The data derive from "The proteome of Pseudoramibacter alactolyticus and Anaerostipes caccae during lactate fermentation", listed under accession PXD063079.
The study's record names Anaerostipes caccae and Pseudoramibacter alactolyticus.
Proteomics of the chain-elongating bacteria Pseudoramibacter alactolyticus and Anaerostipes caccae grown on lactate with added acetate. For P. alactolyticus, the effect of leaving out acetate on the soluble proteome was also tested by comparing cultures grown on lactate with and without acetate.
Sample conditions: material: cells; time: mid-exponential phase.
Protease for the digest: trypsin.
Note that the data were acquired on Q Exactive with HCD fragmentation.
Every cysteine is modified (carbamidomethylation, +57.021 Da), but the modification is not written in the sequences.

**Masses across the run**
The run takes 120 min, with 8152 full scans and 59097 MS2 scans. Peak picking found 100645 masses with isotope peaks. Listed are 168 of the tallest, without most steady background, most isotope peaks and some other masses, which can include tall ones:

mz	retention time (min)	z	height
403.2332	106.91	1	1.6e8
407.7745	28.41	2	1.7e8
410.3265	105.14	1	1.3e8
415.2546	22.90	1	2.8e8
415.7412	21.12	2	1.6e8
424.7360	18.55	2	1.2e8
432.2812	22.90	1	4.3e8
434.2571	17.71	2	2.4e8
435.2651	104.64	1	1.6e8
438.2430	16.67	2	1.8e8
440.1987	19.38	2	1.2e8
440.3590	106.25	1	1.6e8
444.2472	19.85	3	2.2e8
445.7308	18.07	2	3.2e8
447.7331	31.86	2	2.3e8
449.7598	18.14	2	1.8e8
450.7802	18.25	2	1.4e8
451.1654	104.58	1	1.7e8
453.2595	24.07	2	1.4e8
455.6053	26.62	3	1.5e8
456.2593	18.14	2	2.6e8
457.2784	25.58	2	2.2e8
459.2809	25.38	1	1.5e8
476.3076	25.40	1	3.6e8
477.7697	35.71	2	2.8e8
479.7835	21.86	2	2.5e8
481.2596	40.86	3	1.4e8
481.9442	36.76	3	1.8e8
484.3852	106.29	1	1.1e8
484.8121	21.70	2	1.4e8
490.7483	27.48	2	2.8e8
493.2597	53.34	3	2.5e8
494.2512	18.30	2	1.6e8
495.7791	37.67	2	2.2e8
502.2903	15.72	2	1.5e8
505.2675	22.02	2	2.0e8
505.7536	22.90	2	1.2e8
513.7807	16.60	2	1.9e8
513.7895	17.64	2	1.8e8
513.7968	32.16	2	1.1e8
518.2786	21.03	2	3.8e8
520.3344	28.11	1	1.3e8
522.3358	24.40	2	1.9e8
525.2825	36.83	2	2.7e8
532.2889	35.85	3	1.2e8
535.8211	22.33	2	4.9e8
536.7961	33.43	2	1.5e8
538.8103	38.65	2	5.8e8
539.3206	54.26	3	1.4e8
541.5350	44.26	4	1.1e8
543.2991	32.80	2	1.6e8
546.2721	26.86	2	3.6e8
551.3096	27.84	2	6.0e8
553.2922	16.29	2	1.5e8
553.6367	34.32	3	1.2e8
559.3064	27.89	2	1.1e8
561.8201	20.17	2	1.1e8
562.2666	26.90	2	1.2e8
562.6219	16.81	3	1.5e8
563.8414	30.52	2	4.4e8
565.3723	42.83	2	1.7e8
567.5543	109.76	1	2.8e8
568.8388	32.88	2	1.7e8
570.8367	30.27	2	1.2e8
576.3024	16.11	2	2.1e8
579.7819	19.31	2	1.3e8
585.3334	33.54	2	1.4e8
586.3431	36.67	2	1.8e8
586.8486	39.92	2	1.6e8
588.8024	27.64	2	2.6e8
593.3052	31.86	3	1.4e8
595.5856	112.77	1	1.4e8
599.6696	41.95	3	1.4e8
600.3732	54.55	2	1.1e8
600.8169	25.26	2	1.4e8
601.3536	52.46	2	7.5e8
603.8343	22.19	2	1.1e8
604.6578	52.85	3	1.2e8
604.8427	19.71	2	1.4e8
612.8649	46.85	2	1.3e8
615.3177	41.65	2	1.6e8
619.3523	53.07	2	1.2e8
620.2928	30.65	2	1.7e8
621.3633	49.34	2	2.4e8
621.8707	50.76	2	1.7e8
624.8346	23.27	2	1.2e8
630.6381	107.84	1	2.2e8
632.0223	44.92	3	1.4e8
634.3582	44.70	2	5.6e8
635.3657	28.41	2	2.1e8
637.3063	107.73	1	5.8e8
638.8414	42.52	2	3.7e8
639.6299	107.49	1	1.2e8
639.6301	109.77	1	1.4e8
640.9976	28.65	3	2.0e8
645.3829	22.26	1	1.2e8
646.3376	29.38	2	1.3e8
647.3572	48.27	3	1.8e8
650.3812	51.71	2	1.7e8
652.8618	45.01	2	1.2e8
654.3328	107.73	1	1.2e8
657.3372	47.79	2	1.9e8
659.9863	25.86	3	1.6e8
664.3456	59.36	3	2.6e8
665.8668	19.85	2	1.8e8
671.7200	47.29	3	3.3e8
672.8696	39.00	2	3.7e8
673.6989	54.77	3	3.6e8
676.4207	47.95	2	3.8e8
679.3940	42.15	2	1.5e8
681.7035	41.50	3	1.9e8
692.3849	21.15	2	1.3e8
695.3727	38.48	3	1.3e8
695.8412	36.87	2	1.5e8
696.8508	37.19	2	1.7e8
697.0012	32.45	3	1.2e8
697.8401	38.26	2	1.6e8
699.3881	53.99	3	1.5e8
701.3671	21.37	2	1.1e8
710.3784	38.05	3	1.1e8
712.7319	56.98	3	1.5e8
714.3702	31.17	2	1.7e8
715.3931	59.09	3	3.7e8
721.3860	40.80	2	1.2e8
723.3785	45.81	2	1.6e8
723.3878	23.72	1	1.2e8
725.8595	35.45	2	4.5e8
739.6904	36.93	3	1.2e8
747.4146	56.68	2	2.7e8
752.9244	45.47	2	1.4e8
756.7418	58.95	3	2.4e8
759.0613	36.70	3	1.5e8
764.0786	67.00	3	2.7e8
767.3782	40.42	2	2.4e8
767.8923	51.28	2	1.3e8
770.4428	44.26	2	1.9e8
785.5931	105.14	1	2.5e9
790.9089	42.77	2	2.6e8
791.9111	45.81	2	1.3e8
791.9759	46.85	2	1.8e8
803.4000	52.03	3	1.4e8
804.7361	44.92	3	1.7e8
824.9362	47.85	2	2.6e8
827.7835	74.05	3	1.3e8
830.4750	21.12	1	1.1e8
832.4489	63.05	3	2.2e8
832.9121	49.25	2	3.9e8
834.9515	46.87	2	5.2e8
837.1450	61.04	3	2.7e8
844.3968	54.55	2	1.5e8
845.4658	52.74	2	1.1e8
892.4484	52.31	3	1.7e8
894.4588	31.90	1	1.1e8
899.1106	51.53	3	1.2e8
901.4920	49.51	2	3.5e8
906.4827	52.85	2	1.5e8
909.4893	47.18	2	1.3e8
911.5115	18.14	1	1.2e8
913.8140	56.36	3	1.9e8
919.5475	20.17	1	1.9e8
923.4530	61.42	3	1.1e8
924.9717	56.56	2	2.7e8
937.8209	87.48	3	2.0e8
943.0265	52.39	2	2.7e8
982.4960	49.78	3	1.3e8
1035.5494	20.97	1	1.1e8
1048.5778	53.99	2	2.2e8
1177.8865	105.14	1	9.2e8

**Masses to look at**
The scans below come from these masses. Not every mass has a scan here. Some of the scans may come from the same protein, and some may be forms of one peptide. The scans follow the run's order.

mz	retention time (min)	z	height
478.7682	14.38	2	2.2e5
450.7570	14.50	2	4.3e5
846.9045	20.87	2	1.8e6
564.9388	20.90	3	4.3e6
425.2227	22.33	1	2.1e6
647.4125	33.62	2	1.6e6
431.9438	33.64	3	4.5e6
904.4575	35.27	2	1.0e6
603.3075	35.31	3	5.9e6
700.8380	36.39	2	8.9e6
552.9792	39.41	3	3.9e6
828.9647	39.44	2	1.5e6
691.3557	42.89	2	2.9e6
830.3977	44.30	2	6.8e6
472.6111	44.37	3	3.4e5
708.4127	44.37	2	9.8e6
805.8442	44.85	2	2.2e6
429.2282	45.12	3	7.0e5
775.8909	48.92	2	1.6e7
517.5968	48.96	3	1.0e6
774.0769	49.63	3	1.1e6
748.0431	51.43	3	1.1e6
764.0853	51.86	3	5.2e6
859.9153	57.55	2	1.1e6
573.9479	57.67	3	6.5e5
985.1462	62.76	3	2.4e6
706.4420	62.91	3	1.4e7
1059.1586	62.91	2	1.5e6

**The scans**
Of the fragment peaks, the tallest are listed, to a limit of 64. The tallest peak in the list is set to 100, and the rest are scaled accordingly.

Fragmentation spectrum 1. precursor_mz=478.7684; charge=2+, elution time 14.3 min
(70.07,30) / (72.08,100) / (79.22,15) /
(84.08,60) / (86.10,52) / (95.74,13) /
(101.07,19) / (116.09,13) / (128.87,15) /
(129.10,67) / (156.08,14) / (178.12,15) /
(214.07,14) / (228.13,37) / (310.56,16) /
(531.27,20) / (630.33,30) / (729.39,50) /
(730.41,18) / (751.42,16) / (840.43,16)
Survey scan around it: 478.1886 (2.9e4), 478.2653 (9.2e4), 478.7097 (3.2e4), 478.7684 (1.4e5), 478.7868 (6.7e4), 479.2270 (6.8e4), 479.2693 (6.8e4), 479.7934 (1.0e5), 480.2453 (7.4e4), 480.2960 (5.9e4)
Putative IDs:
#1 VQVVNNQR (confidence 0.90)
From: EDD domain protein, DegV family (ANACAC_03772, B0MJG0, Anaerostipes caccae)
Fragment matches: Imm-V at 72.08; Imm-Q at 101.07; b2 at 228.13; y4 at 531.27; y5 at 630.33; y6 at 729.39; y7-17 at 840.43

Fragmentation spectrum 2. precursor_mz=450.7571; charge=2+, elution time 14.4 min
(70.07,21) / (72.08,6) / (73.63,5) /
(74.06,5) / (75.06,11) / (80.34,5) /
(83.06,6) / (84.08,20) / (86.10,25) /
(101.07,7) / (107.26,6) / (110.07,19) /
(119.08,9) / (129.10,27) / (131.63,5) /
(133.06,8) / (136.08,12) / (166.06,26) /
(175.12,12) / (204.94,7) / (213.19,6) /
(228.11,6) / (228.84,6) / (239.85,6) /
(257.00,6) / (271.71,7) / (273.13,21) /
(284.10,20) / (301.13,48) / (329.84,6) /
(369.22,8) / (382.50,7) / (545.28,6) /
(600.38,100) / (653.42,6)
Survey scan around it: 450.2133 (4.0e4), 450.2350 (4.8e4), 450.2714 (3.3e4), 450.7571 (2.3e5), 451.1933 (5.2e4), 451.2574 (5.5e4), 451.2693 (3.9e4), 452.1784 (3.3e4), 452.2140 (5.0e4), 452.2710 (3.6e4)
Putative IDs:
#1 YHPSLKR (confidence 0.35)
#2 other (confidence 0.65)
From: Glycerol-3-phosphate dehydrogenase (ANACAC_02755, B0MGN6, Anaerostipes caccae), if the peptide is right
Fragment matches: Imm-P at 70.07; Imm-K-17 at 84.08; Imm-L/I at 86.10; Imm-H at 110.07; Imm-Y at 136.08; y1 at 175.12; a2 at 273.13; b2 at 301.13; y6^2 at 369.22; y5 at 600.38

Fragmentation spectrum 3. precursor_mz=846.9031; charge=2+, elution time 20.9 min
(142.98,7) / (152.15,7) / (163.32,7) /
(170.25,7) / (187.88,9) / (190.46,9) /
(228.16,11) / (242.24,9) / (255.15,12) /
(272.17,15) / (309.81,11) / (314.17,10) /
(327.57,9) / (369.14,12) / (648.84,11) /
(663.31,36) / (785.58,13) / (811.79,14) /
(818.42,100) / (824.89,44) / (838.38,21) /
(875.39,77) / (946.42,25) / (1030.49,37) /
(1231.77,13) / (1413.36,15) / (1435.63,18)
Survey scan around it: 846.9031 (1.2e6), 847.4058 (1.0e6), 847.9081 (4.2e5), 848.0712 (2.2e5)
Putative IDs:
#1 TREFEPDAPNYTPR (confidence 0.90)
From: IMP cyclohydrolase-like protein (ANACAC_02684, B0MGH1, Anaerostipes caccae)
Fragment matches: y2-17 at 255.15; y2 at 272.17; b5 at 663.31; y7 at 818.42; precursor-17^2 at 838.38; b7 at 875.39; b8 at 946.42; y9 at 1030.49; y12 at 1435.63

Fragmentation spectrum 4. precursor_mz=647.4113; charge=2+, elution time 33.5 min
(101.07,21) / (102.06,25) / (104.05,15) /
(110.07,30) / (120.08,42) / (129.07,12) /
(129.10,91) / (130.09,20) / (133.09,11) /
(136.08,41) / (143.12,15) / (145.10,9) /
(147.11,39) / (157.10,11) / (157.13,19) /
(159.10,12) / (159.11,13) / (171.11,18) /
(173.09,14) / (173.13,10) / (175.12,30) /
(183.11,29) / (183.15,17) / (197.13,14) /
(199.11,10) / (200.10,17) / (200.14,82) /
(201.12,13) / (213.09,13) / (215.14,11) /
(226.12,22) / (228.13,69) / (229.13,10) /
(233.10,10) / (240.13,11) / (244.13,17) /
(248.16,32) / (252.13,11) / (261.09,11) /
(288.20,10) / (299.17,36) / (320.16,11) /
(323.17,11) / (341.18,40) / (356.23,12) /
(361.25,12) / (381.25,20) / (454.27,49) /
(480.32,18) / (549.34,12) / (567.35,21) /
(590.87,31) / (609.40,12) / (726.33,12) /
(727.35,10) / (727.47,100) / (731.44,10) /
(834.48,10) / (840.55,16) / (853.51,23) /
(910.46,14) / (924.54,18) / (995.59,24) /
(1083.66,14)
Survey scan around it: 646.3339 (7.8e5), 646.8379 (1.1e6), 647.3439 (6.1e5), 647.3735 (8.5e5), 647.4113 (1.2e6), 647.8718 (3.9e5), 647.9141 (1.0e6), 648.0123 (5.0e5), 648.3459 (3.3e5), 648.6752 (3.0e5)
Putative IDs:
#1 IPDKIPVIAVTK (confidence 0.99)
From: Glycerol-3-phosphate dehydrogenase (ANACAC_02755, B0MGN6, Anaerostipes caccae)
Fragment matches: y1-18 at 129.10; y1-17 at 130.09; y1 at 147.11; a2 at 183.15; y2 at 248.16; int(PDK) at 341.18; int(PVIA) at 381.25; b4 at 454.27; int(PVIAV) at 480.32; b5-18 at 549.34; b5 at 567.35; y11^2 at 590.87; y7 at 727.47; y8 at 840.55

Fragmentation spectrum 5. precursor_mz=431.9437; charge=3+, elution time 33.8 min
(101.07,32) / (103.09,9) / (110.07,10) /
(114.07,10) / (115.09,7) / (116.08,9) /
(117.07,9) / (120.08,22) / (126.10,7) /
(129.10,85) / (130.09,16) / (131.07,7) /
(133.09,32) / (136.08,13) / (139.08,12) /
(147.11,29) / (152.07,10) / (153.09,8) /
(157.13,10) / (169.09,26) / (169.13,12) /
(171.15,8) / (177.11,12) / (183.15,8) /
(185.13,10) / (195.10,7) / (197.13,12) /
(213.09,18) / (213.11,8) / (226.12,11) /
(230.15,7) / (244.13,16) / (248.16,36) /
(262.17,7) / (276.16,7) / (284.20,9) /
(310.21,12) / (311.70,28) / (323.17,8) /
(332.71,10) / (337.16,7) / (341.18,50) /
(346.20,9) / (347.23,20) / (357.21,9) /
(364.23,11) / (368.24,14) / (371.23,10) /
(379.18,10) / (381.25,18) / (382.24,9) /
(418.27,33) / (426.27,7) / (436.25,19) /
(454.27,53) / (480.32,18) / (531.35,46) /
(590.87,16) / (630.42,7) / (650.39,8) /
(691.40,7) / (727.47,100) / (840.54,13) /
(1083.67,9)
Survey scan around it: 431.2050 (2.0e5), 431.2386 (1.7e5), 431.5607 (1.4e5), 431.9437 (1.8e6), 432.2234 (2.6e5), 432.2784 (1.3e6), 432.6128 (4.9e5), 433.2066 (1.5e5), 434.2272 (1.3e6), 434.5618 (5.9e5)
Same neutral mass as scan 4, at another charge and at about the same time. Recurring here: scan 4's b4, y1, y2, y7, y8 and y11^2.
Putative IDs:
#1 IPDKIPVIAVTK (confidence 0.99)
From: Glycerol-3-phosphate dehydrogenase (ANACAC_02755, B0MGN6, Anaerostipes caccae)
Fragment matches: y1-18 at 129.10; y1-17 at 130.09; y1 at 147.11; int(IA-28) at 157.13; int(PV-28) at 169.13; a2 at 183.15; int(IA) at 185.13; int(PV) at 197.13; int(PD) at 213.09; y2-18 at 230.15; int(DK) at 244.13; y2 at 248.16; int(VIA) at 284.20; int(IPV) at 310.21; b6^2 at 332.71; int(PDK) at 341.18; y3 at 347.23; int(DKI) at 357.21; y7^2 at 364.23; int(PVIA) at 381.25; b7^2 at 382.24; y4 at 418.27; precursor-17^3 at 426.27; b4-18 at 436.25; b4 at 454.27; int(PVIAV) at 480.32; y5 at 531.35; y11^2 at 590.87; y6 at 630.42; int(PDKIPV) at 650.39; y7 at 727.47; y8 at 840.54; y10 at 1083.67

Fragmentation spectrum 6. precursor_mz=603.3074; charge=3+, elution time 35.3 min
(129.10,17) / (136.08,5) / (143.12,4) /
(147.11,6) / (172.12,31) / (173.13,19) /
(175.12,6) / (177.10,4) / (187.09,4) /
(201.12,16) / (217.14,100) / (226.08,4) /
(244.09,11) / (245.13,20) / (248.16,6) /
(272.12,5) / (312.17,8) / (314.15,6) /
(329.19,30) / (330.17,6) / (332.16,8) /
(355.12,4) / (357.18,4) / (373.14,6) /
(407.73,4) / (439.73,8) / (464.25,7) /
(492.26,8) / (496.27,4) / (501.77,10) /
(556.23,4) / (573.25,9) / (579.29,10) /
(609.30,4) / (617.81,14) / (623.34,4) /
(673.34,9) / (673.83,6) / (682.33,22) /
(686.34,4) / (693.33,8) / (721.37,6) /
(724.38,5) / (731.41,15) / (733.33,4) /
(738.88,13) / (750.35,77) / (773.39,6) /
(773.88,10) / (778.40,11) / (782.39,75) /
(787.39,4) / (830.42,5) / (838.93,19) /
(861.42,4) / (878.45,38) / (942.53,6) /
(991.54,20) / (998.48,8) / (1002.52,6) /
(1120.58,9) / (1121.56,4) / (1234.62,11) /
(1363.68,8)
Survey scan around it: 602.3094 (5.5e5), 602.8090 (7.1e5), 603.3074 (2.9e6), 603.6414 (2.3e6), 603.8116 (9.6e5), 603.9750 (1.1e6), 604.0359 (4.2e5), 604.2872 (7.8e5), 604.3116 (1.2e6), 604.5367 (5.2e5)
Putative IDs:
#1 MLSLENELKGNSYPGR (confidence 0.99)
From: IMP cyclohydrolase-like protein (ANACAC_02684, B0MGH1, Anaerostipes caccae)
Fragment matches: Imm-Y at 136.08; int(LS-28) at 173.13; y1 at 175.12; int(LS) at 201.12; a2 at 217.14; int(EN-18) at 226.08; int(EN) at 244.09; b2 at 245.13; y3-17 at 312.17; b3-18 at 314.15; y3 at 329.19; int(SLE) at 330.17; b3 at 332.16; int(ENE-18) at 355.12; int(LEN) at 357.18; int(ENE) at 373.14; y8^2 at 439.73; y4 at 492.26; y9^2 at 496.27; y5 at 579.29; y11-17^2 at 609.30; y11^2 at 617.81; y12^2 at 682.33; y6 at 693.33; y7-17 at 733.33; y13^2 at 738.88; y7 at 750.35; y14-18^2 at 773.39; y14-17^2 at 773.88; y14^2 at 782.39; y15-17^2 at 830.42; y15^2 at 838.93; y8-17 at 861.42; y8 at 878.45; y9 at 991.54; y10 at 1120.58; y11 at 1234.62

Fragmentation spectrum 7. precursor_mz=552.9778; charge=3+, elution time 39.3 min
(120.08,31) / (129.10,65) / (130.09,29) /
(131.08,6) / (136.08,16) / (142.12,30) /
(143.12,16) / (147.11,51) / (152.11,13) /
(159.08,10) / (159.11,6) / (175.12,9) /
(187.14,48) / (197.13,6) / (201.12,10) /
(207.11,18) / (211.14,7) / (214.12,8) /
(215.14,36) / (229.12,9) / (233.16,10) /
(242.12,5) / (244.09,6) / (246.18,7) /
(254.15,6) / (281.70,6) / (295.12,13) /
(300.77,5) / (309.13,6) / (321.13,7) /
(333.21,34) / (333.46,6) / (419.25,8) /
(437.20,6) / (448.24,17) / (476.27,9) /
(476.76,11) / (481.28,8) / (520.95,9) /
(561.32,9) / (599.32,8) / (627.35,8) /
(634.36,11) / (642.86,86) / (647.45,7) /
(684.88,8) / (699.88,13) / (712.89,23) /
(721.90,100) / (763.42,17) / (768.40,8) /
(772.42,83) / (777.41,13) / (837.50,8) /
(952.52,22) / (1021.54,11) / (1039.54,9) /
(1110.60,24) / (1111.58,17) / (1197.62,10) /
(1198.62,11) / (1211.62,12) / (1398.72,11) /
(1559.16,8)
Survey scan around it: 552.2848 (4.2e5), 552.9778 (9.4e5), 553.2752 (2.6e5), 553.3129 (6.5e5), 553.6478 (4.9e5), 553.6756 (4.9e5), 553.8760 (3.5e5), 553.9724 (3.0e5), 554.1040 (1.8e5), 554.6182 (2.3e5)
Putative IDs:
#1 LTGTPLDREIIDSVK (confidence 0.99)
From: Glycerol-3-phosphate dehydrogenase (ANACAC_02755, B0MGN6, Anaerostipes caccae)
Fragment matches: y1-18 at 129.10; y1-17 at 130.09; int(TG-28) at 131.08; y1 at 147.11; int(TG) at 159.08; a2 at 187.14; b2-18 at 197.13; int(LD-28) at 201.12; int(PL) at 211.14; b2 at 215.14; int(LD) at 229.12; y2 at 246.18; b3-18 at 254.15; y3 at 333.21; y4 at 448.24; y5 at 561.32; y11^2 at 642.86; y13-18^2 at 712.89; y13^2 at 721.90; y14-18^2 at 763.42; y14^2 at 772.42

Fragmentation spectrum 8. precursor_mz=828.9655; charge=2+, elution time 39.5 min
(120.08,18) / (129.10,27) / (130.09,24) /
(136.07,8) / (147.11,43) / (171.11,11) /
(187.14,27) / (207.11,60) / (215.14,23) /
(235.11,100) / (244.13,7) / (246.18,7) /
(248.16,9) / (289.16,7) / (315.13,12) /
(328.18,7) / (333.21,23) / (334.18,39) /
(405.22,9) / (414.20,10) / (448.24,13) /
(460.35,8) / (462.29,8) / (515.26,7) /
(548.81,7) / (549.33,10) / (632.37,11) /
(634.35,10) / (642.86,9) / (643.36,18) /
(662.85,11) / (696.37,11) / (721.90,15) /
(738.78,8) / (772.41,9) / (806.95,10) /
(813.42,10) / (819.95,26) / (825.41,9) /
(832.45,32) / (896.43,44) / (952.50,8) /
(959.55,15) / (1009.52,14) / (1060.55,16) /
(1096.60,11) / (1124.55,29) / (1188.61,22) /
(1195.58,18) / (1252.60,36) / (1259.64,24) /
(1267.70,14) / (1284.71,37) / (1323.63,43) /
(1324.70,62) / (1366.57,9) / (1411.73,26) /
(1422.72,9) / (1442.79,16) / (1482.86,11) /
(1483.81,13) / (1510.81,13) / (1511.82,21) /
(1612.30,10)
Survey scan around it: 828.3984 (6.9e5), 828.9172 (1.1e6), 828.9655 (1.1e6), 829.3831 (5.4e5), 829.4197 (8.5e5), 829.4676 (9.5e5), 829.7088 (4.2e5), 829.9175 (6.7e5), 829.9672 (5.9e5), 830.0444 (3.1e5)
Same neutral mass as scan 7, at another charge and at about the same time. Recurring here: that scan's b2, y1, y2, y3, y4, y11^2, y13^2 and y14^2.
Putative IDs:
#1 LTGTPLDREIIDSVK (confidence 0.99)
From: Glycerol-3-phosphate dehydrogenase (ANACAC_02755, B0MGN6, Anaerostipes caccae)
Fragment matches: y1-18 at 129.10; y1-17 at 130.09; y1 at 147.11; a2 at 187.14; b2 at 215.14; y2 at 246.18; y3 at 333.21; y4 at 448.24; b10^2 at 548.81; y11-17^2 at 634.35; y11^2 at 642.86; b12^2 at 662.85; y13^2 at 721.90; y14^2 at 772.41; precursor-18^2 at 819.95; y8 at 959.55; b10 at 1096.60; y11-17 at 1267.70; y11 at 1284.71; b12 at 1324.70; b13 at 1411.73; y13 at 1442.79; b14 at 1510.81; b14 13C at 1511.82
Apparently also in the isolation window: SFVAGADIAEM[Oxidation]STLTK, 2+, precursor 828.91. Ions: b2 at 235.11; y2 at 248.16; b3 at 334.18; b4 at 405.22; y4 at 462.29; y5 at 549.33; y7 at 825.41; y8 at 896.43; y9 at 1009.52; y10 at 1124.55; y11 at 1195.58; y12 at 1252.60; y14 at 1422.72

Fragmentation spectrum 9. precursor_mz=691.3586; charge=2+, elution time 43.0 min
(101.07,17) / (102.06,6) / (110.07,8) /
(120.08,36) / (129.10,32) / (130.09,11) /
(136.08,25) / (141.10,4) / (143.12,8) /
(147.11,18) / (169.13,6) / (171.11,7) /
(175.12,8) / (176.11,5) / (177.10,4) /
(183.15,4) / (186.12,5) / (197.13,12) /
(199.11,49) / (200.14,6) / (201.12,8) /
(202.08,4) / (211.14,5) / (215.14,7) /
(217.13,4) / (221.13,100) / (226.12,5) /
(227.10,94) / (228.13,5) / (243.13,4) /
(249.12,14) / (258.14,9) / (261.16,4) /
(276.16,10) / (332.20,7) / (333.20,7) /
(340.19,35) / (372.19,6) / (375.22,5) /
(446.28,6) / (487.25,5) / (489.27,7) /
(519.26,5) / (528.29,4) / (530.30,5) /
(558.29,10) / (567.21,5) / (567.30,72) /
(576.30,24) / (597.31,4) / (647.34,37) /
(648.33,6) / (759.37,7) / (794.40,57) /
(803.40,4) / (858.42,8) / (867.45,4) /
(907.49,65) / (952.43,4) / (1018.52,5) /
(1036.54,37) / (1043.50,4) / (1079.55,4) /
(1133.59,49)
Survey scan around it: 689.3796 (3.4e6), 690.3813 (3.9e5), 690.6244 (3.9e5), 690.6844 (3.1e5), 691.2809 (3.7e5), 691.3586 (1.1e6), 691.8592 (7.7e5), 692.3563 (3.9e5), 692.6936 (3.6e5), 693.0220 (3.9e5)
Putative IDs:
#1 TFPELFASNVEK (confidence 0.99)
From: Glycerol-3-phosphate dehydrogenase (ANACAC_02755, B0MGN6, Anaerostipes caccae)
Fragment matches: Imm-E at 102.06; Imm-F at 120.08; y1-18 at 129.10; y1-17 at 130.09; y1 at 147.11; int(PE-28) at 199.11; int(SN) at 202.08; int(EL-28) at 215.14; a2 at 221.13; int(PE) at 227.10; int(EL) at 243.13; b2 at 249.12; y2-18 at 258.14; int(LF) at 261.16; y2 at 276.16; int(LFA) at 332.20; int(PEL) at 340.19; int(ASNV) at 372.19; y3 at 375.22; y4 at 489.27; y5-18 at 558.29; y10^2 at 567.30; y5 at 576.30; y6 at 647.34; y7 at 794.40; y8 at 907.49; y9-18 at 1018.52; y9 at 1036.54; y10 at 1133.59

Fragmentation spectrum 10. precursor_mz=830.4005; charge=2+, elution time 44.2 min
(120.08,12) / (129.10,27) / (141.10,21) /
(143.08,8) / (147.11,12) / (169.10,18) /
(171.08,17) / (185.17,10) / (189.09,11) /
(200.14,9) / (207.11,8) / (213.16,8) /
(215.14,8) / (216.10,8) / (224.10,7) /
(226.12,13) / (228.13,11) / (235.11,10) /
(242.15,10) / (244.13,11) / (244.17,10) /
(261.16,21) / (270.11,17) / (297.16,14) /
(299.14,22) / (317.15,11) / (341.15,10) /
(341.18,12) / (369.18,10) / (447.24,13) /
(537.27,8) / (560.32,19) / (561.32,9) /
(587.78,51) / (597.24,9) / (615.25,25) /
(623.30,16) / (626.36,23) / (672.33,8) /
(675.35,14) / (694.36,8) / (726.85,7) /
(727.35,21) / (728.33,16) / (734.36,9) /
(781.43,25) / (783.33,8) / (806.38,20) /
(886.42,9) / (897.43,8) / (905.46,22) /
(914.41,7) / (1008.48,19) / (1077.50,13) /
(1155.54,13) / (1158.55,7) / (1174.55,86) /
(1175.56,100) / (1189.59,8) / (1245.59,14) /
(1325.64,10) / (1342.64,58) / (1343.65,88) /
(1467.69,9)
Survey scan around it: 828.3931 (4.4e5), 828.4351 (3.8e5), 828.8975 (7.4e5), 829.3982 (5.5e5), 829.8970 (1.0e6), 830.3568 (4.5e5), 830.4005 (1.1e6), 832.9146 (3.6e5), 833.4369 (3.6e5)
Putative IDs:
#1 TSQPAPGDVMDLWNK isolated at M+1 (confidence 0.99)
From: EDD domain protein, DegV family (ANACAC_03772, B0MJG0, Anaerostipes caccae)
Fragment matches: y1-18 at 129.10; int(PA-28) at 141.10; y1 at 147.11; int(PA) at 169.10; b2-18 at 171.08; b2 at 189.09; int(SQ) at 216.10; int(QP) at 226.12; y2-17 at 244.13; y2 at 261.16; int(PGD) at 270.11; int(QPA) at 297.16; b3-18 at 299.14; b3 at 317.15; int(APGD) at 341.15; int(PGDV) at 369.18; y3 at 447.24; y4 at 560.32; y10^2 at 587.78; int(PGDVMD) at 615.25; y11^2 at 623.30; y5 at 675.35; y13-18^2 at 726.85; y13-18^2 13C at 727.35; y6 at 806.38; y7 at 905.46; y9 at 1077.50; y10 at 1174.55; y10 13C at 1175.56; y11 at 1245.59; y12 at 1342.64; y12 13C at 1343.65

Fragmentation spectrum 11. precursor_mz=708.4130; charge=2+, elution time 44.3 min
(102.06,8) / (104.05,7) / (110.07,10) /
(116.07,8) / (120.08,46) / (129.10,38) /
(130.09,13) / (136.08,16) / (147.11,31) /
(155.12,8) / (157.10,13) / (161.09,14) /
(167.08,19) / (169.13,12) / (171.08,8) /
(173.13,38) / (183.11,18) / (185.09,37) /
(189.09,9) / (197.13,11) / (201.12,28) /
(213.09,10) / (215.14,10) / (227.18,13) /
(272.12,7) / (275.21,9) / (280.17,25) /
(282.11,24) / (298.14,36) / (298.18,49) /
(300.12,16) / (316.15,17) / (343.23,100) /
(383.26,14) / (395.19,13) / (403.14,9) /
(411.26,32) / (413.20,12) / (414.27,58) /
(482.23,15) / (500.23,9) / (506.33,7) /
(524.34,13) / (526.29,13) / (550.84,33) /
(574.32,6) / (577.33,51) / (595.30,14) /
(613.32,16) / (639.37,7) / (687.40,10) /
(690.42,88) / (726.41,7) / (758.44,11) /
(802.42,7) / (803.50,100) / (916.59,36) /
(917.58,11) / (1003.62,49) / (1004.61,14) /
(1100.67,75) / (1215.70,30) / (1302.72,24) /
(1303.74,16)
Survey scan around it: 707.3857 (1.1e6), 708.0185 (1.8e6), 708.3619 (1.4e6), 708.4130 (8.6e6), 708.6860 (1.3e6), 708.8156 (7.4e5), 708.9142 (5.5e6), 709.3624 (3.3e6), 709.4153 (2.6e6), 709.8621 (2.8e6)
Putative IDs:
#1 LSDPSLIIYAPVK (confidence 0.99)
From: IMP cyclohydrolase-like protein (ANACAC_02684, B0MGH1, Anaerostipes caccae)
Fragment matches: y1-18 at 129.10; y1-17 at 130.09; Imm-Y at 136.08; y1 at 147.11; int(PS-28) at 157.10; int(PS-18) at 167.08; int(PV-28) at 169.13; a2 at 173.13; b2-18 at 183.11; int(PS) at 185.09; int(PV) at 197.13; b2 at 201.12; int(DP) at 213.09; int(LI) at 227.18; int(PSL-18) at 280.17; int(SDP-18) at 282.11; b3-18 at 298.14; int(PSL) at 298.18; int(SDP) at 300.12; b3 at 316.15; y3 at 343.23; b4-18 at 395.19; int(PSLI) at 411.26; b4 at 413.20; y4 at 414.27; b5-18 at 482.23; b5 at 500.23; int(PSLII) at 524.34; y10^2 at 550.84; y5 at 577.33; b6-18 at 595.30; b6 at 613.32; y6 at 690.42; b7 at 726.41; y7 at 803.50; y8 at 916.59; y9 at 1003.62; y10 at 1100.67; y11 at 1215.70; y12 at 1302.72

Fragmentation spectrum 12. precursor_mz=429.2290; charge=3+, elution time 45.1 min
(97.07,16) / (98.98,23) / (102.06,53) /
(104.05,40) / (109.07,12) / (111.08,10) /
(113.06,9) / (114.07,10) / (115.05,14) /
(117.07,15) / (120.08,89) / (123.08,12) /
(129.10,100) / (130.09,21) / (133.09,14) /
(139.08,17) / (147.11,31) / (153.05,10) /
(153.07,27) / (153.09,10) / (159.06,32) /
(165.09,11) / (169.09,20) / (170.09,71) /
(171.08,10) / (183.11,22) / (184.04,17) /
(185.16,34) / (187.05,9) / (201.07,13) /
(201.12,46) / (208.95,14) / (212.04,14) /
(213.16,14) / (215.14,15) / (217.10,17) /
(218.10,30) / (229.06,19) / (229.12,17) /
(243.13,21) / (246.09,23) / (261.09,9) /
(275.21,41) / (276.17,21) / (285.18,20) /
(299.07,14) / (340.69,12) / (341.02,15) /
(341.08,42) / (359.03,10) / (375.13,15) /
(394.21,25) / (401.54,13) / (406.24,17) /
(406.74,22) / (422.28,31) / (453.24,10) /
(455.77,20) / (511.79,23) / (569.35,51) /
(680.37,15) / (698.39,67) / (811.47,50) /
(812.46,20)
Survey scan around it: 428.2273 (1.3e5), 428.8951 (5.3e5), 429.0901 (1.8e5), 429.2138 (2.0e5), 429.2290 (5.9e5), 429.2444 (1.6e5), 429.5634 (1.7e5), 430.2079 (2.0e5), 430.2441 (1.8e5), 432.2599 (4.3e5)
Putative IDs:
#1 NMEVLEFFKK isolated at M+1 (confidence 0.99)
From: Glycerol-3-phosphate dehydrogenase (ANACAC_02755, B0MGN6, Anaerostipes caccae)
Fragment matches: Imm-E at 102.06; Imm-M at 104.05; Imm-F at 120.08; y1-18 at 129.10; y1-17 at 130.09; y1 at 147.11; a2 at 218.10; b2-17 at 229.06; b2 at 246.09; y2 at 275.21; y4^2 at 285.18; y5-18^2 at 340.69; b3 at 375.13; y6^2 at 406.24; y6^2 13C at 406.74; y3 at 422.28; y7^2 at 455.77; y8-17^2 at 511.79; y4 at 569.35; y5-18 at 680.37; y5 at 698.39; y6 at 811.47

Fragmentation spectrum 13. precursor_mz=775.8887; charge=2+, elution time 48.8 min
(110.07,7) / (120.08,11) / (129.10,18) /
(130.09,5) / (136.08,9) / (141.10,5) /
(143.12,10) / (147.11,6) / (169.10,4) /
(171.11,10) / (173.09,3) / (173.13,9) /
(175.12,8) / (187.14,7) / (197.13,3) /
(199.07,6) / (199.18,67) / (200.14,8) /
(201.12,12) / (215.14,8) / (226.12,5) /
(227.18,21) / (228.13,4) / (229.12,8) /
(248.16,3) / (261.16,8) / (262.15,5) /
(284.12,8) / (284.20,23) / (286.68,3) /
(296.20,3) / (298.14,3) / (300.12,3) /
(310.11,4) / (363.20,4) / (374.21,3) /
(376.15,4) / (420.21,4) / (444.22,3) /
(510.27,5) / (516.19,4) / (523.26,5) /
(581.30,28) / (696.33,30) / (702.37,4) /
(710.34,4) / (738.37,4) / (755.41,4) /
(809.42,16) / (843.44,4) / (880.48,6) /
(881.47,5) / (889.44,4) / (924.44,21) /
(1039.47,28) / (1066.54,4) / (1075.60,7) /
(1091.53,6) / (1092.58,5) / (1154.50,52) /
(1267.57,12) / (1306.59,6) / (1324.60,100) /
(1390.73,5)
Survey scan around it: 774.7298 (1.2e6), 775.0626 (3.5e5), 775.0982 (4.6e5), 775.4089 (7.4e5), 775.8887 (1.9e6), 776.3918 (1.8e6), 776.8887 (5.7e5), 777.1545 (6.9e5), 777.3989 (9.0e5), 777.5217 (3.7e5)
Putative IDs:
#1 LIGLDDDIDAFTSR (confidence 0.99)
From: IMP cyclohydrolase-like protein (ANACAC_02684, B0MGH1, Anaerostipes caccae)
Fragment matches: Imm-F at 120.08; int(IG-28) at 143.12; int(IG) at 171.11; y1 at 175.12; a2 at 199.18; int(LD-28) at 201.12; b2 at 227.18; int(LD) at 229.12; y2 at 262.15; b3 at 284.20; y3 at 363.20; y4 at 510.27; y5 at 581.30; y6 at 696.33; y13-18^2 at 710.34; y7 at 809.42; y8 at 924.44; y9 at 1039.47; y10 at 1154.50; y11 at 1267.57; y12-18 at 1306.59; y12 at 1324.60

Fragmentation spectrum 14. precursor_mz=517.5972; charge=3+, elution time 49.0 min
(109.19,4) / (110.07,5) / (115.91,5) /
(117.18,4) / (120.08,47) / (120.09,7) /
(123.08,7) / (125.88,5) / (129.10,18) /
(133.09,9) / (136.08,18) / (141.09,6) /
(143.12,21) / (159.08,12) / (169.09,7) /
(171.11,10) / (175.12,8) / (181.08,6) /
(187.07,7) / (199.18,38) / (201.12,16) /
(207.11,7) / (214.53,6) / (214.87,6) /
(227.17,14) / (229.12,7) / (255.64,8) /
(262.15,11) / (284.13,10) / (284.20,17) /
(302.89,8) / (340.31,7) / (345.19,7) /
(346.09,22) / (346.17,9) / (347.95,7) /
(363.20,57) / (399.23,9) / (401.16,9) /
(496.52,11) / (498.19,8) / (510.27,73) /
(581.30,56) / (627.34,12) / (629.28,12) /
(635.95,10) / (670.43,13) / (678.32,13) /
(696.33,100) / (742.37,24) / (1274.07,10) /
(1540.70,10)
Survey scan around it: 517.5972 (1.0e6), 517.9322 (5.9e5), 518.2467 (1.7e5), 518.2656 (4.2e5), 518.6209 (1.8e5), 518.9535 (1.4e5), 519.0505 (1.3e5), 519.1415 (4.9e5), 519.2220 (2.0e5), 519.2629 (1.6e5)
The same neutral mass as scan 13, at another charge and at about the same time. The peaks in common include scan 13's b2, b3, y1, y2, y3, y4, y5 and y6.
Putative IDs:
#1 LIGLDDDIDAFTSR (confidence 0.99)
From: IMP cyclohydrolase-like protein (ANACAC_02684, B0MGH1, Anaerostipes caccae)
Fragment matches: Imm-F at 120.08; int(IG-28) at 143.12; int(DA-28) at 159.08; int(IG) at 171.11; y1 at 175.12; int(DA) at 187.07; a2 at 199.18; int(LD-28) at 201.12; b2 at 227.17; int(LD) at 229.12; y4^2 at 255.64; y2 at 262.15; b3 at 284.20; y3-18 at 345.19; int(DDD) at 346.09; y3-17 at 346.17; y3 at 363.20; int(IGLD) at 399.23; int(GLDD) at 401.16; y4 at 510.27; y5 at 581.30; b6 at 627.34; y6-18 at 678.32; y6 at 696.33; b7 at 742.37

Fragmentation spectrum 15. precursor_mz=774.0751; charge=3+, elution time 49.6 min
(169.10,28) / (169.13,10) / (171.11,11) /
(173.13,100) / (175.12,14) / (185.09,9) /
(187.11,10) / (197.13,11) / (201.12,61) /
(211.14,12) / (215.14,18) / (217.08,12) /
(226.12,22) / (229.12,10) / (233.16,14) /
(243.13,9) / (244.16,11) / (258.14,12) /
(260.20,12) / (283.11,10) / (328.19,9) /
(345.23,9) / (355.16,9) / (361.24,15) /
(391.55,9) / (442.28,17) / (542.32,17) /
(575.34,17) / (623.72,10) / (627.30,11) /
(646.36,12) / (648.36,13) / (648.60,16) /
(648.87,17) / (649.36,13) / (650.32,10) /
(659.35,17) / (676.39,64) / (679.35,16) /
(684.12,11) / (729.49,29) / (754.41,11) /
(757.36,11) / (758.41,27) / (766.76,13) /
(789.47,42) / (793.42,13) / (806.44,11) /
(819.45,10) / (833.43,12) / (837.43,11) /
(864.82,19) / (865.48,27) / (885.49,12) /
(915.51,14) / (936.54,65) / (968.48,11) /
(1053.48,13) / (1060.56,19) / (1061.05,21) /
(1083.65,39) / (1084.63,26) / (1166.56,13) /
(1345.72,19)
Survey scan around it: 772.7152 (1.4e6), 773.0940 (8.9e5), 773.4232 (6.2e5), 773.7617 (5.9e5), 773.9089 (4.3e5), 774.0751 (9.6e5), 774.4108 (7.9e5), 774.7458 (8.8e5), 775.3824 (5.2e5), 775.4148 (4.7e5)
Putative IDs:
#1 SILEEHKMESSIFITVDTLK (confidence 0.90)
From: EDD domain protein, DegV family (ANACAC_03772, B0MJG0, Anaerostipes caccae)
Fragment matches: a2 at 173.13; b2 at 201.12; y2 at 260.20; y3 at 361.24; y5 at 575.34; b11-18^2 at 627.30; y6 at 676.39; b13-18^2 at 757.36; y7 at 789.47; y14^2 at 806.44; y8 at 936.54; b8 at 968.48; y18^2 at 1060.56; b10-18 at 1166.56

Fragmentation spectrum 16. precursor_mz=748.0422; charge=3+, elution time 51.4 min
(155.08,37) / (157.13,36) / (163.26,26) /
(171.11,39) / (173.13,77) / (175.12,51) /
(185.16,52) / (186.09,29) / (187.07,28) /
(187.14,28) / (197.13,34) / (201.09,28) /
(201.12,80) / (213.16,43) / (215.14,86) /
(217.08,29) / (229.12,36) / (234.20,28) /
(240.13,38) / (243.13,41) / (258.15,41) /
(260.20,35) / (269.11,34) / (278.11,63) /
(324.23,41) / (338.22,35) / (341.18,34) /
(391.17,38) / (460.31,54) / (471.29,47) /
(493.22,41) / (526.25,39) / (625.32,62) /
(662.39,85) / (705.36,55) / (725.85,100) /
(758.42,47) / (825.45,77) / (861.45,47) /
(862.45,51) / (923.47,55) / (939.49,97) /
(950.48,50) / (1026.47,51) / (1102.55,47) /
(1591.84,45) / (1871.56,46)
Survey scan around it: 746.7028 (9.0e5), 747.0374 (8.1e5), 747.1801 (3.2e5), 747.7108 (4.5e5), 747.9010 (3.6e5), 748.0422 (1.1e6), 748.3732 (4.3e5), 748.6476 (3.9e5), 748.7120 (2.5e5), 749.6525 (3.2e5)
Putative IDs:
#1 ISGIMHVENGTYNYAMSILK isolated at M+1 (confidence 0.85)
#2 ISGIMHVEN[Deamidated]GTYNYAMSILK (confidence 0.05)
Either deamidation, or the instrument picked a heavier isotope.
From: IMP cyclohydrolase-like protein (ANACAC_02684, B0MGH1, Anaerostipes caccae)
Fragment matches under the best match: a2 at 173.13; y3^2 at 187.14; b2 at 201.12; b3-18 at 240.13; b3 at 258.15; y2 at 260.20; y4 at 460.31; y6 at 662.39; y7 at 825.45; y8 at 939.49; y9 at 1102.55

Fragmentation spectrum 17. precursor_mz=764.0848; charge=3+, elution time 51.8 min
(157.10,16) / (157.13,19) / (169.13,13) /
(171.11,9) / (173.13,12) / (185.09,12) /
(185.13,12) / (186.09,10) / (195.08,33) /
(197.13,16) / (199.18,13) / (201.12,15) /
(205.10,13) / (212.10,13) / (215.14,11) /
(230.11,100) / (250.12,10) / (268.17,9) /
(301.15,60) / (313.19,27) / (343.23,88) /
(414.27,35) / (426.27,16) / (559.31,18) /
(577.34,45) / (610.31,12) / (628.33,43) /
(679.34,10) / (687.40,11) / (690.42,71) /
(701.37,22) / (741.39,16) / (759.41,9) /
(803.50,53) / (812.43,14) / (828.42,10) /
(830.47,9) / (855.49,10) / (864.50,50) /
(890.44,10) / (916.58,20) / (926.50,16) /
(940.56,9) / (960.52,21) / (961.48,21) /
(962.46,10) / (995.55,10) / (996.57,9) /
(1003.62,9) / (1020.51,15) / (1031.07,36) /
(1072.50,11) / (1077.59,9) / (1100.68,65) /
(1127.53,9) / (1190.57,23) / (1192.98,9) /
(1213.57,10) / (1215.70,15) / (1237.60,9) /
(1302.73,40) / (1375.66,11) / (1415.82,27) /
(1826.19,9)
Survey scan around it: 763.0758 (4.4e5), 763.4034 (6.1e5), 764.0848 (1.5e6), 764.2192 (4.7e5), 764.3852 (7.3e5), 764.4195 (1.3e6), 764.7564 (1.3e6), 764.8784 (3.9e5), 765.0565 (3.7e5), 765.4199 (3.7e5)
Relative to scan 11, the neutral mass is about 874.42 Da heavier. Recurring here: that scan's y5, y6, y7, y8, y9, y10, y11 and y12. Shifted by that mass: scan 11's b3 to 1190.57 (b11 here).
Putative IDs:
#1 TQAFDPSKLSDPSLIIYAPVK (confidence 0.99)
From: IMP cyclohydrolase-like protein (ANACAC_02684, B0MGH1, Anaerostipes caccae)
Fragment matches: int(PS-28) at 157.10; int(PV-28) at 169.13; int(LS-28) at 173.13; int(PS) at 185.09; int(PV) at 197.13; int(LS) at 201.12; b2-18 at 212.10; b2 at 230.11; int(APV) at 268.17; b3 at 301.15; int(PSK) at 313.19; y3 at 343.23; y4 at 414.27; int(PSKL) at 426.27; y5 at 577.34; int(PSKLSD) at 628.33; y6 at 690.42; y7 at 803.50; y16-18^2 at 855.49; y16^2 at 864.50; y8 at 916.58; y18^2 at 995.55; y9 at 1003.62; y19^2 at 1031.07; y10 at 1100.68; b11 at 1190.57; y11 at 1215.70; y12 at 1302.73; y13 at 1415.82

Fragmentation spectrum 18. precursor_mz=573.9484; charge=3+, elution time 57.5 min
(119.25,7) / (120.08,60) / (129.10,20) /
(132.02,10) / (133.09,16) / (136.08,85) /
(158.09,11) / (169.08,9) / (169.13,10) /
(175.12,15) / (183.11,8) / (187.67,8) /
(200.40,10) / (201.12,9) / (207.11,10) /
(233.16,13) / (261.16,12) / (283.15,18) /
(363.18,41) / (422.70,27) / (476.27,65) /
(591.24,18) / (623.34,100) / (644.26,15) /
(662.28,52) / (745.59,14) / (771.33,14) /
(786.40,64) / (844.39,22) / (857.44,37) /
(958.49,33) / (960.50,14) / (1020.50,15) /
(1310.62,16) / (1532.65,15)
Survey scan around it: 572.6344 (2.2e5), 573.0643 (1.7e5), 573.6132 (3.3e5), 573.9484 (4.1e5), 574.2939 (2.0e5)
Putative IDs:
#1 SPN[Deamidated]GAYAVTAYFIMGR isolated at M+1 (confidence 0.90)
From: IMP cyclohydrolase-like protein (ANACAC_02684, B0MGH1, Anaerostipes caccae)
Fragment matches: Imm-F at 120.08; Imm-Y at 136.08; y1-17 at 158.09; y1 at 175.12; int(VT-18) at 183.11; int(VT) at 201.12; int(FI-28) at 233.16; int(FI) at 261.16; y3 at 363.18; y4 at 476.27; b6 at 591.24; y5 at 623.34; b7 at 662.28; y6 at 786.40; b9-18 at 844.39; y7 at 857.44; y8 at 958.49

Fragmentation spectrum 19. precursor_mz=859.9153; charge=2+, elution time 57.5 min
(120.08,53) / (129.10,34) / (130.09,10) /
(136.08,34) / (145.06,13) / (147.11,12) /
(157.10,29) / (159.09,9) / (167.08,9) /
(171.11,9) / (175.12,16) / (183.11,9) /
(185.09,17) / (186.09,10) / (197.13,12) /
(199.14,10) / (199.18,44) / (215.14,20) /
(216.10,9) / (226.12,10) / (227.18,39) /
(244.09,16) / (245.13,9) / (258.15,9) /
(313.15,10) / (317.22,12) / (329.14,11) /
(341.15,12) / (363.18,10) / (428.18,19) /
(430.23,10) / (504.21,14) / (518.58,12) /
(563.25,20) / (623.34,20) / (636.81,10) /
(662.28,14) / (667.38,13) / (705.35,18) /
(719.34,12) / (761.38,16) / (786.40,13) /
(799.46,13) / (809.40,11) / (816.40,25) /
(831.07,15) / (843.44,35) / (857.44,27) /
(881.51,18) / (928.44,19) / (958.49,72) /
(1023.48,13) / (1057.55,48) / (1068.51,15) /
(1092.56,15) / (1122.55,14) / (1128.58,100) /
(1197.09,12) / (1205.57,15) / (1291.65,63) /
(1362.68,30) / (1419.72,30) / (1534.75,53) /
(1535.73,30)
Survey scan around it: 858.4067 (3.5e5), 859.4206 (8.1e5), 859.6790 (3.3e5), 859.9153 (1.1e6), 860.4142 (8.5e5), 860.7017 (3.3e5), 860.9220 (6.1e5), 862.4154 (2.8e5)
Putative IDs:
#1 SPN[Deamidated]GAYAVTAYFIMGR (confidence 0.99)
From: IMP cyclohydrolase-like protein (ANACAC_02684, B0MGH1, Anaerostipes caccae)
Fragment matches: Imm-F at 120.08; Imm-Y at 136.08; a2 at 157.10; b2-18 at 167.08; int(AV) at 171.11; y1 at 175.12; b2 at 185.09; int(N[Deamidated]GA) at 244.09; int(PN[Deamidated]GA) at 341.15; y3 at 363.18; b5 at 428.18; int(PN[Deamidated]GAY) at 504.21; y5 at 623.34; b7 at 662.28; y6 at 786.40; y15^2 at 816.40; y7 at 857.44; y8 at 958.49; y9 at 1057.55; y10 at 1128.58; y11 at 1291.65; y12 at 1362.68; y13 at 1419.72; y14 at 1534.75

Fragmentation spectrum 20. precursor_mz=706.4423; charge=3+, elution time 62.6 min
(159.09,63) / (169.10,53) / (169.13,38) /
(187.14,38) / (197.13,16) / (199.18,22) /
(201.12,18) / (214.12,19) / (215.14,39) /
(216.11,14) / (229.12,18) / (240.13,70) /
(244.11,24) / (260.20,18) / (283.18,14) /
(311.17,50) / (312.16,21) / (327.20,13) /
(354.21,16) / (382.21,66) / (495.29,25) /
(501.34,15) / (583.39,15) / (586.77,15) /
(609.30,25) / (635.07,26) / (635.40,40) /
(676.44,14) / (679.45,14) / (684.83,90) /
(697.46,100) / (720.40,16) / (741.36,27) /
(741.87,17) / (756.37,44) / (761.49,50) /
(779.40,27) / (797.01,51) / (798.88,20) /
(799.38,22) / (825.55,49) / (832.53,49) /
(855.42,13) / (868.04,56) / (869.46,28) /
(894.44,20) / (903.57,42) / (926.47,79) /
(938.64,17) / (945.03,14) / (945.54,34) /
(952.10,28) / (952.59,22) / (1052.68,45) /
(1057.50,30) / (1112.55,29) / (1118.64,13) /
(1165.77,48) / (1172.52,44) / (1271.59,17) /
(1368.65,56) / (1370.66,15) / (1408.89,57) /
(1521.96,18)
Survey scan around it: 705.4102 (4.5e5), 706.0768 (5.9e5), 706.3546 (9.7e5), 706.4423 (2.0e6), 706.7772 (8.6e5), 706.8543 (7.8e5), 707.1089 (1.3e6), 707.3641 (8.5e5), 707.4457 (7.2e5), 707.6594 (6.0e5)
Putative IDs:
#1 ITPAAAAIGSVLNIKPVLQIK (confidence 0.99)
From: EDD domain protein, DegV family (ANACAC_03772, B0MJG0, Anaerostipes caccae)
Fragment matches: a2 at 187.14; b2-18 at 197.13; int(AAA) at 214.12; b2 at 215.14; int(PAA) at 240.13; y2 at 260.20; int(PAAA) at 311.17; int(VLN) at 327.20; int(PAAAA) at 382.21; int(PAAAAI) at 495.29; y4 at 501.34; y10^2 at 583.39; y19^3 at 635.07; y19^3 13C at 635.40; y12^2 at 676.44; y6 at 697.46; y14^2 at 761.49; y15^2 at 797.01; y7 at 825.55; y16^2 at 832.53; y17^2 at 868.04; y18^2 at 903.57; y8 at 938.64; y19^2 at 952.10; y9 at 1052.68; y10 at 1165.77; y13 at 1408.89; y14 at 1521.96

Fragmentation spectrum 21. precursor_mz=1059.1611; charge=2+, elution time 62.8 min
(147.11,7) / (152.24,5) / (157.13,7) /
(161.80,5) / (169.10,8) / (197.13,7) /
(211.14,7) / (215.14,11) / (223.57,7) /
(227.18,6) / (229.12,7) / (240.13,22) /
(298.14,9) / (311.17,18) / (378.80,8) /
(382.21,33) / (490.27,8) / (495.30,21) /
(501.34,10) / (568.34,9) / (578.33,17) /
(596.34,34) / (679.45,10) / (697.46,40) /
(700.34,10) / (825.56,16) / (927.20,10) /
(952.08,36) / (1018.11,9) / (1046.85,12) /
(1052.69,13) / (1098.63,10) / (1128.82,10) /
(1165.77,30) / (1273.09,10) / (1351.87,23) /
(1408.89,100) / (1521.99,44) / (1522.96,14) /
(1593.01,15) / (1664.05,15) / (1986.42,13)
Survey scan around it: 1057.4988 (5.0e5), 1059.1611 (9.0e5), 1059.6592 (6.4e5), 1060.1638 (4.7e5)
Same neutral mass as scan 20, at another charge and at about the same time. Shared peaks include scan 20's y4, y6, y7, y9, y10, y13, y14 and y19^2.
Putative IDs:
#1 ITPAAAAIGSVLNIKPVLQIK (confidence 0.99)
From: EDD domain protein, DegV family (ANACAC_03772, B0MJG0, Anaerostipes caccae)
Fragment matches: y1 at 147.11; int(PA) at 169.10; b2-18 at 197.13; b2 at 215.14; int(PAA) at 240.13; int(PAAA) at 311.17; int(PAAAA) at 382.21; int(PAAAAI) at 495.30; y4 at 501.34; b7-18 at 578.33; b7 at 596.34; y6 at 697.46; y7 at 825.56; y19^2 at 952.08; y9 at 1052.69; y10 at 1165.77; y12 at 1351.87; y13 at 1408.89; y14 at 1521.99; y15 at 1593.01; y16 at 1664.05

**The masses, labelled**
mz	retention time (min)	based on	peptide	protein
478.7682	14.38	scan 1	VQVVNNQR	EDD domain protein, DegV family (B0MJG0)
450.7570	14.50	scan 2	YHPSLKR (only a guess)	Glycerol-3-phosphate dehydrogenase (B0MGN6), if the peptide is right
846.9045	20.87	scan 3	TREFEPDAPNYTPR	IMP cyclohydrolase-like protein (B0MGH1)
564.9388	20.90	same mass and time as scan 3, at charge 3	TREFEPDAPNYTPR	IMP cyclohydrolase-like protein (B0MGH1)
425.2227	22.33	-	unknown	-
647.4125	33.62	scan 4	IPDKIPVIAVTK	Glycerol-3-phosphate dehydrogenase (B0MGN6)
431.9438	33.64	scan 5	IPDKIPVIAVTK	Glycerol-3-phosphate dehydrogenase (B0MGN6)
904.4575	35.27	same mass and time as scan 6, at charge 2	MLSLENELKGNSYPGR	IMP cyclohydrolase-like protein (B0MGH1)
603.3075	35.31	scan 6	MLSLENELKGNSYPGR	IMP cyclohydrolase-like protein (B0MGH1)
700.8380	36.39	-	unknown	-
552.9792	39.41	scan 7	LTGTPLDREIIDSVK	Glycerol-3-phosphate dehydrogenase (B0MGN6)
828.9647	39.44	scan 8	LTGTPLDREIIDSVK	Glycerol-3-phosphate dehydrogenase (B0MGN6)
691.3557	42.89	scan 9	TFPELFASNVEK	Glycerol-3-phosphate dehydrogenase (B0MGN6)
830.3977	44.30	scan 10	TSQPAPGDVMDLWNK isolated at M+1	EDD domain protein, DegV family (B0MJG0)
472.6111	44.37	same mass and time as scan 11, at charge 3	LSDPSLIIYAPVK	IMP cyclohydrolase-like protein (B0MGH1)
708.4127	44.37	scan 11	LSDPSLIIYAPVK	IMP cyclohydrolase-like protein (B0MGH1)
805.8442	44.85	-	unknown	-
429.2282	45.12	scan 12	NMEVLEFFKK isolated at M+1	Glycerol-3-phosphate dehydrogenase (B0MGN6)
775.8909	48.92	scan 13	LIGLDDDIDAFTSR	IMP cyclohydrolase-like protein (B0MGH1)
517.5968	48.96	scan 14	LIGLDDDIDAFTSR	IMP cyclohydrolase-like protein (B0MGH1)
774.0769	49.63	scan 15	SILEEHKMESSIFITVDTLK	EDD domain protein, DegV family (B0MJG0)
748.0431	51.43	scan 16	ISGIMHVENGTYNYAMSILK isolated at M+1	IMP cyclohydrolase-like protein (B0MGH1)
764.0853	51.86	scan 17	TQAFDPSKLSDPSLIIYAPVK	IMP cyclohydrolase-like protein (B0MGH1)
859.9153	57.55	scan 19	SPN[Deamidated]GAYAVTAYFIMGR	IMP cyclohydrolase-like protein (B0MGH1)
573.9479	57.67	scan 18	SPN[Deamidated]GAYAVTAYFIMGR isolated at M+1	IMP cyclohydrolase-like protein (B0MGH1)
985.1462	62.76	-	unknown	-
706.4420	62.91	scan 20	ITPAAAAIGSVLNIKPVLQIK	EDD domain protein, DegV family (B0MJG0)
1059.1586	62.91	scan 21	ITPAAAAIGSVLNIKPVLQIK	EDD domain protein, DegV family (B0MJG0)

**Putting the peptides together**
- Scans 1, 10, 15, 20 and 21: 4 peptides of EDD domain protein, DegV family (ANACAC_03772, B0MJG0, Anaerostipes caccae). These scans cover residues 66-80, 115-122, 149-168 and 176-196 of its 293 residues.
- Scans 3, 6, 11, 13, 14, 16, 17, 18 and 19: 7 peptides of IMP cyclohydrolase-like protein (ANACAC_02684, B0MGH1, Anaerostipes caccae). These scans cover residues 3-18, 25-40, 58-78, 111-144 and 190-203 of its 237 residues.
- Scans 4, 5, 7, 8, 9 and 12: 4 peptides of Glycerol-3-phosphate dehydrogenase (ANACAC_02755, B0MGN6, Anaerostipes caccae). These scans cover residues 37-51, 105-116, 128-139 and 171-180 of its 350 residues. Scan 2 may belong here too.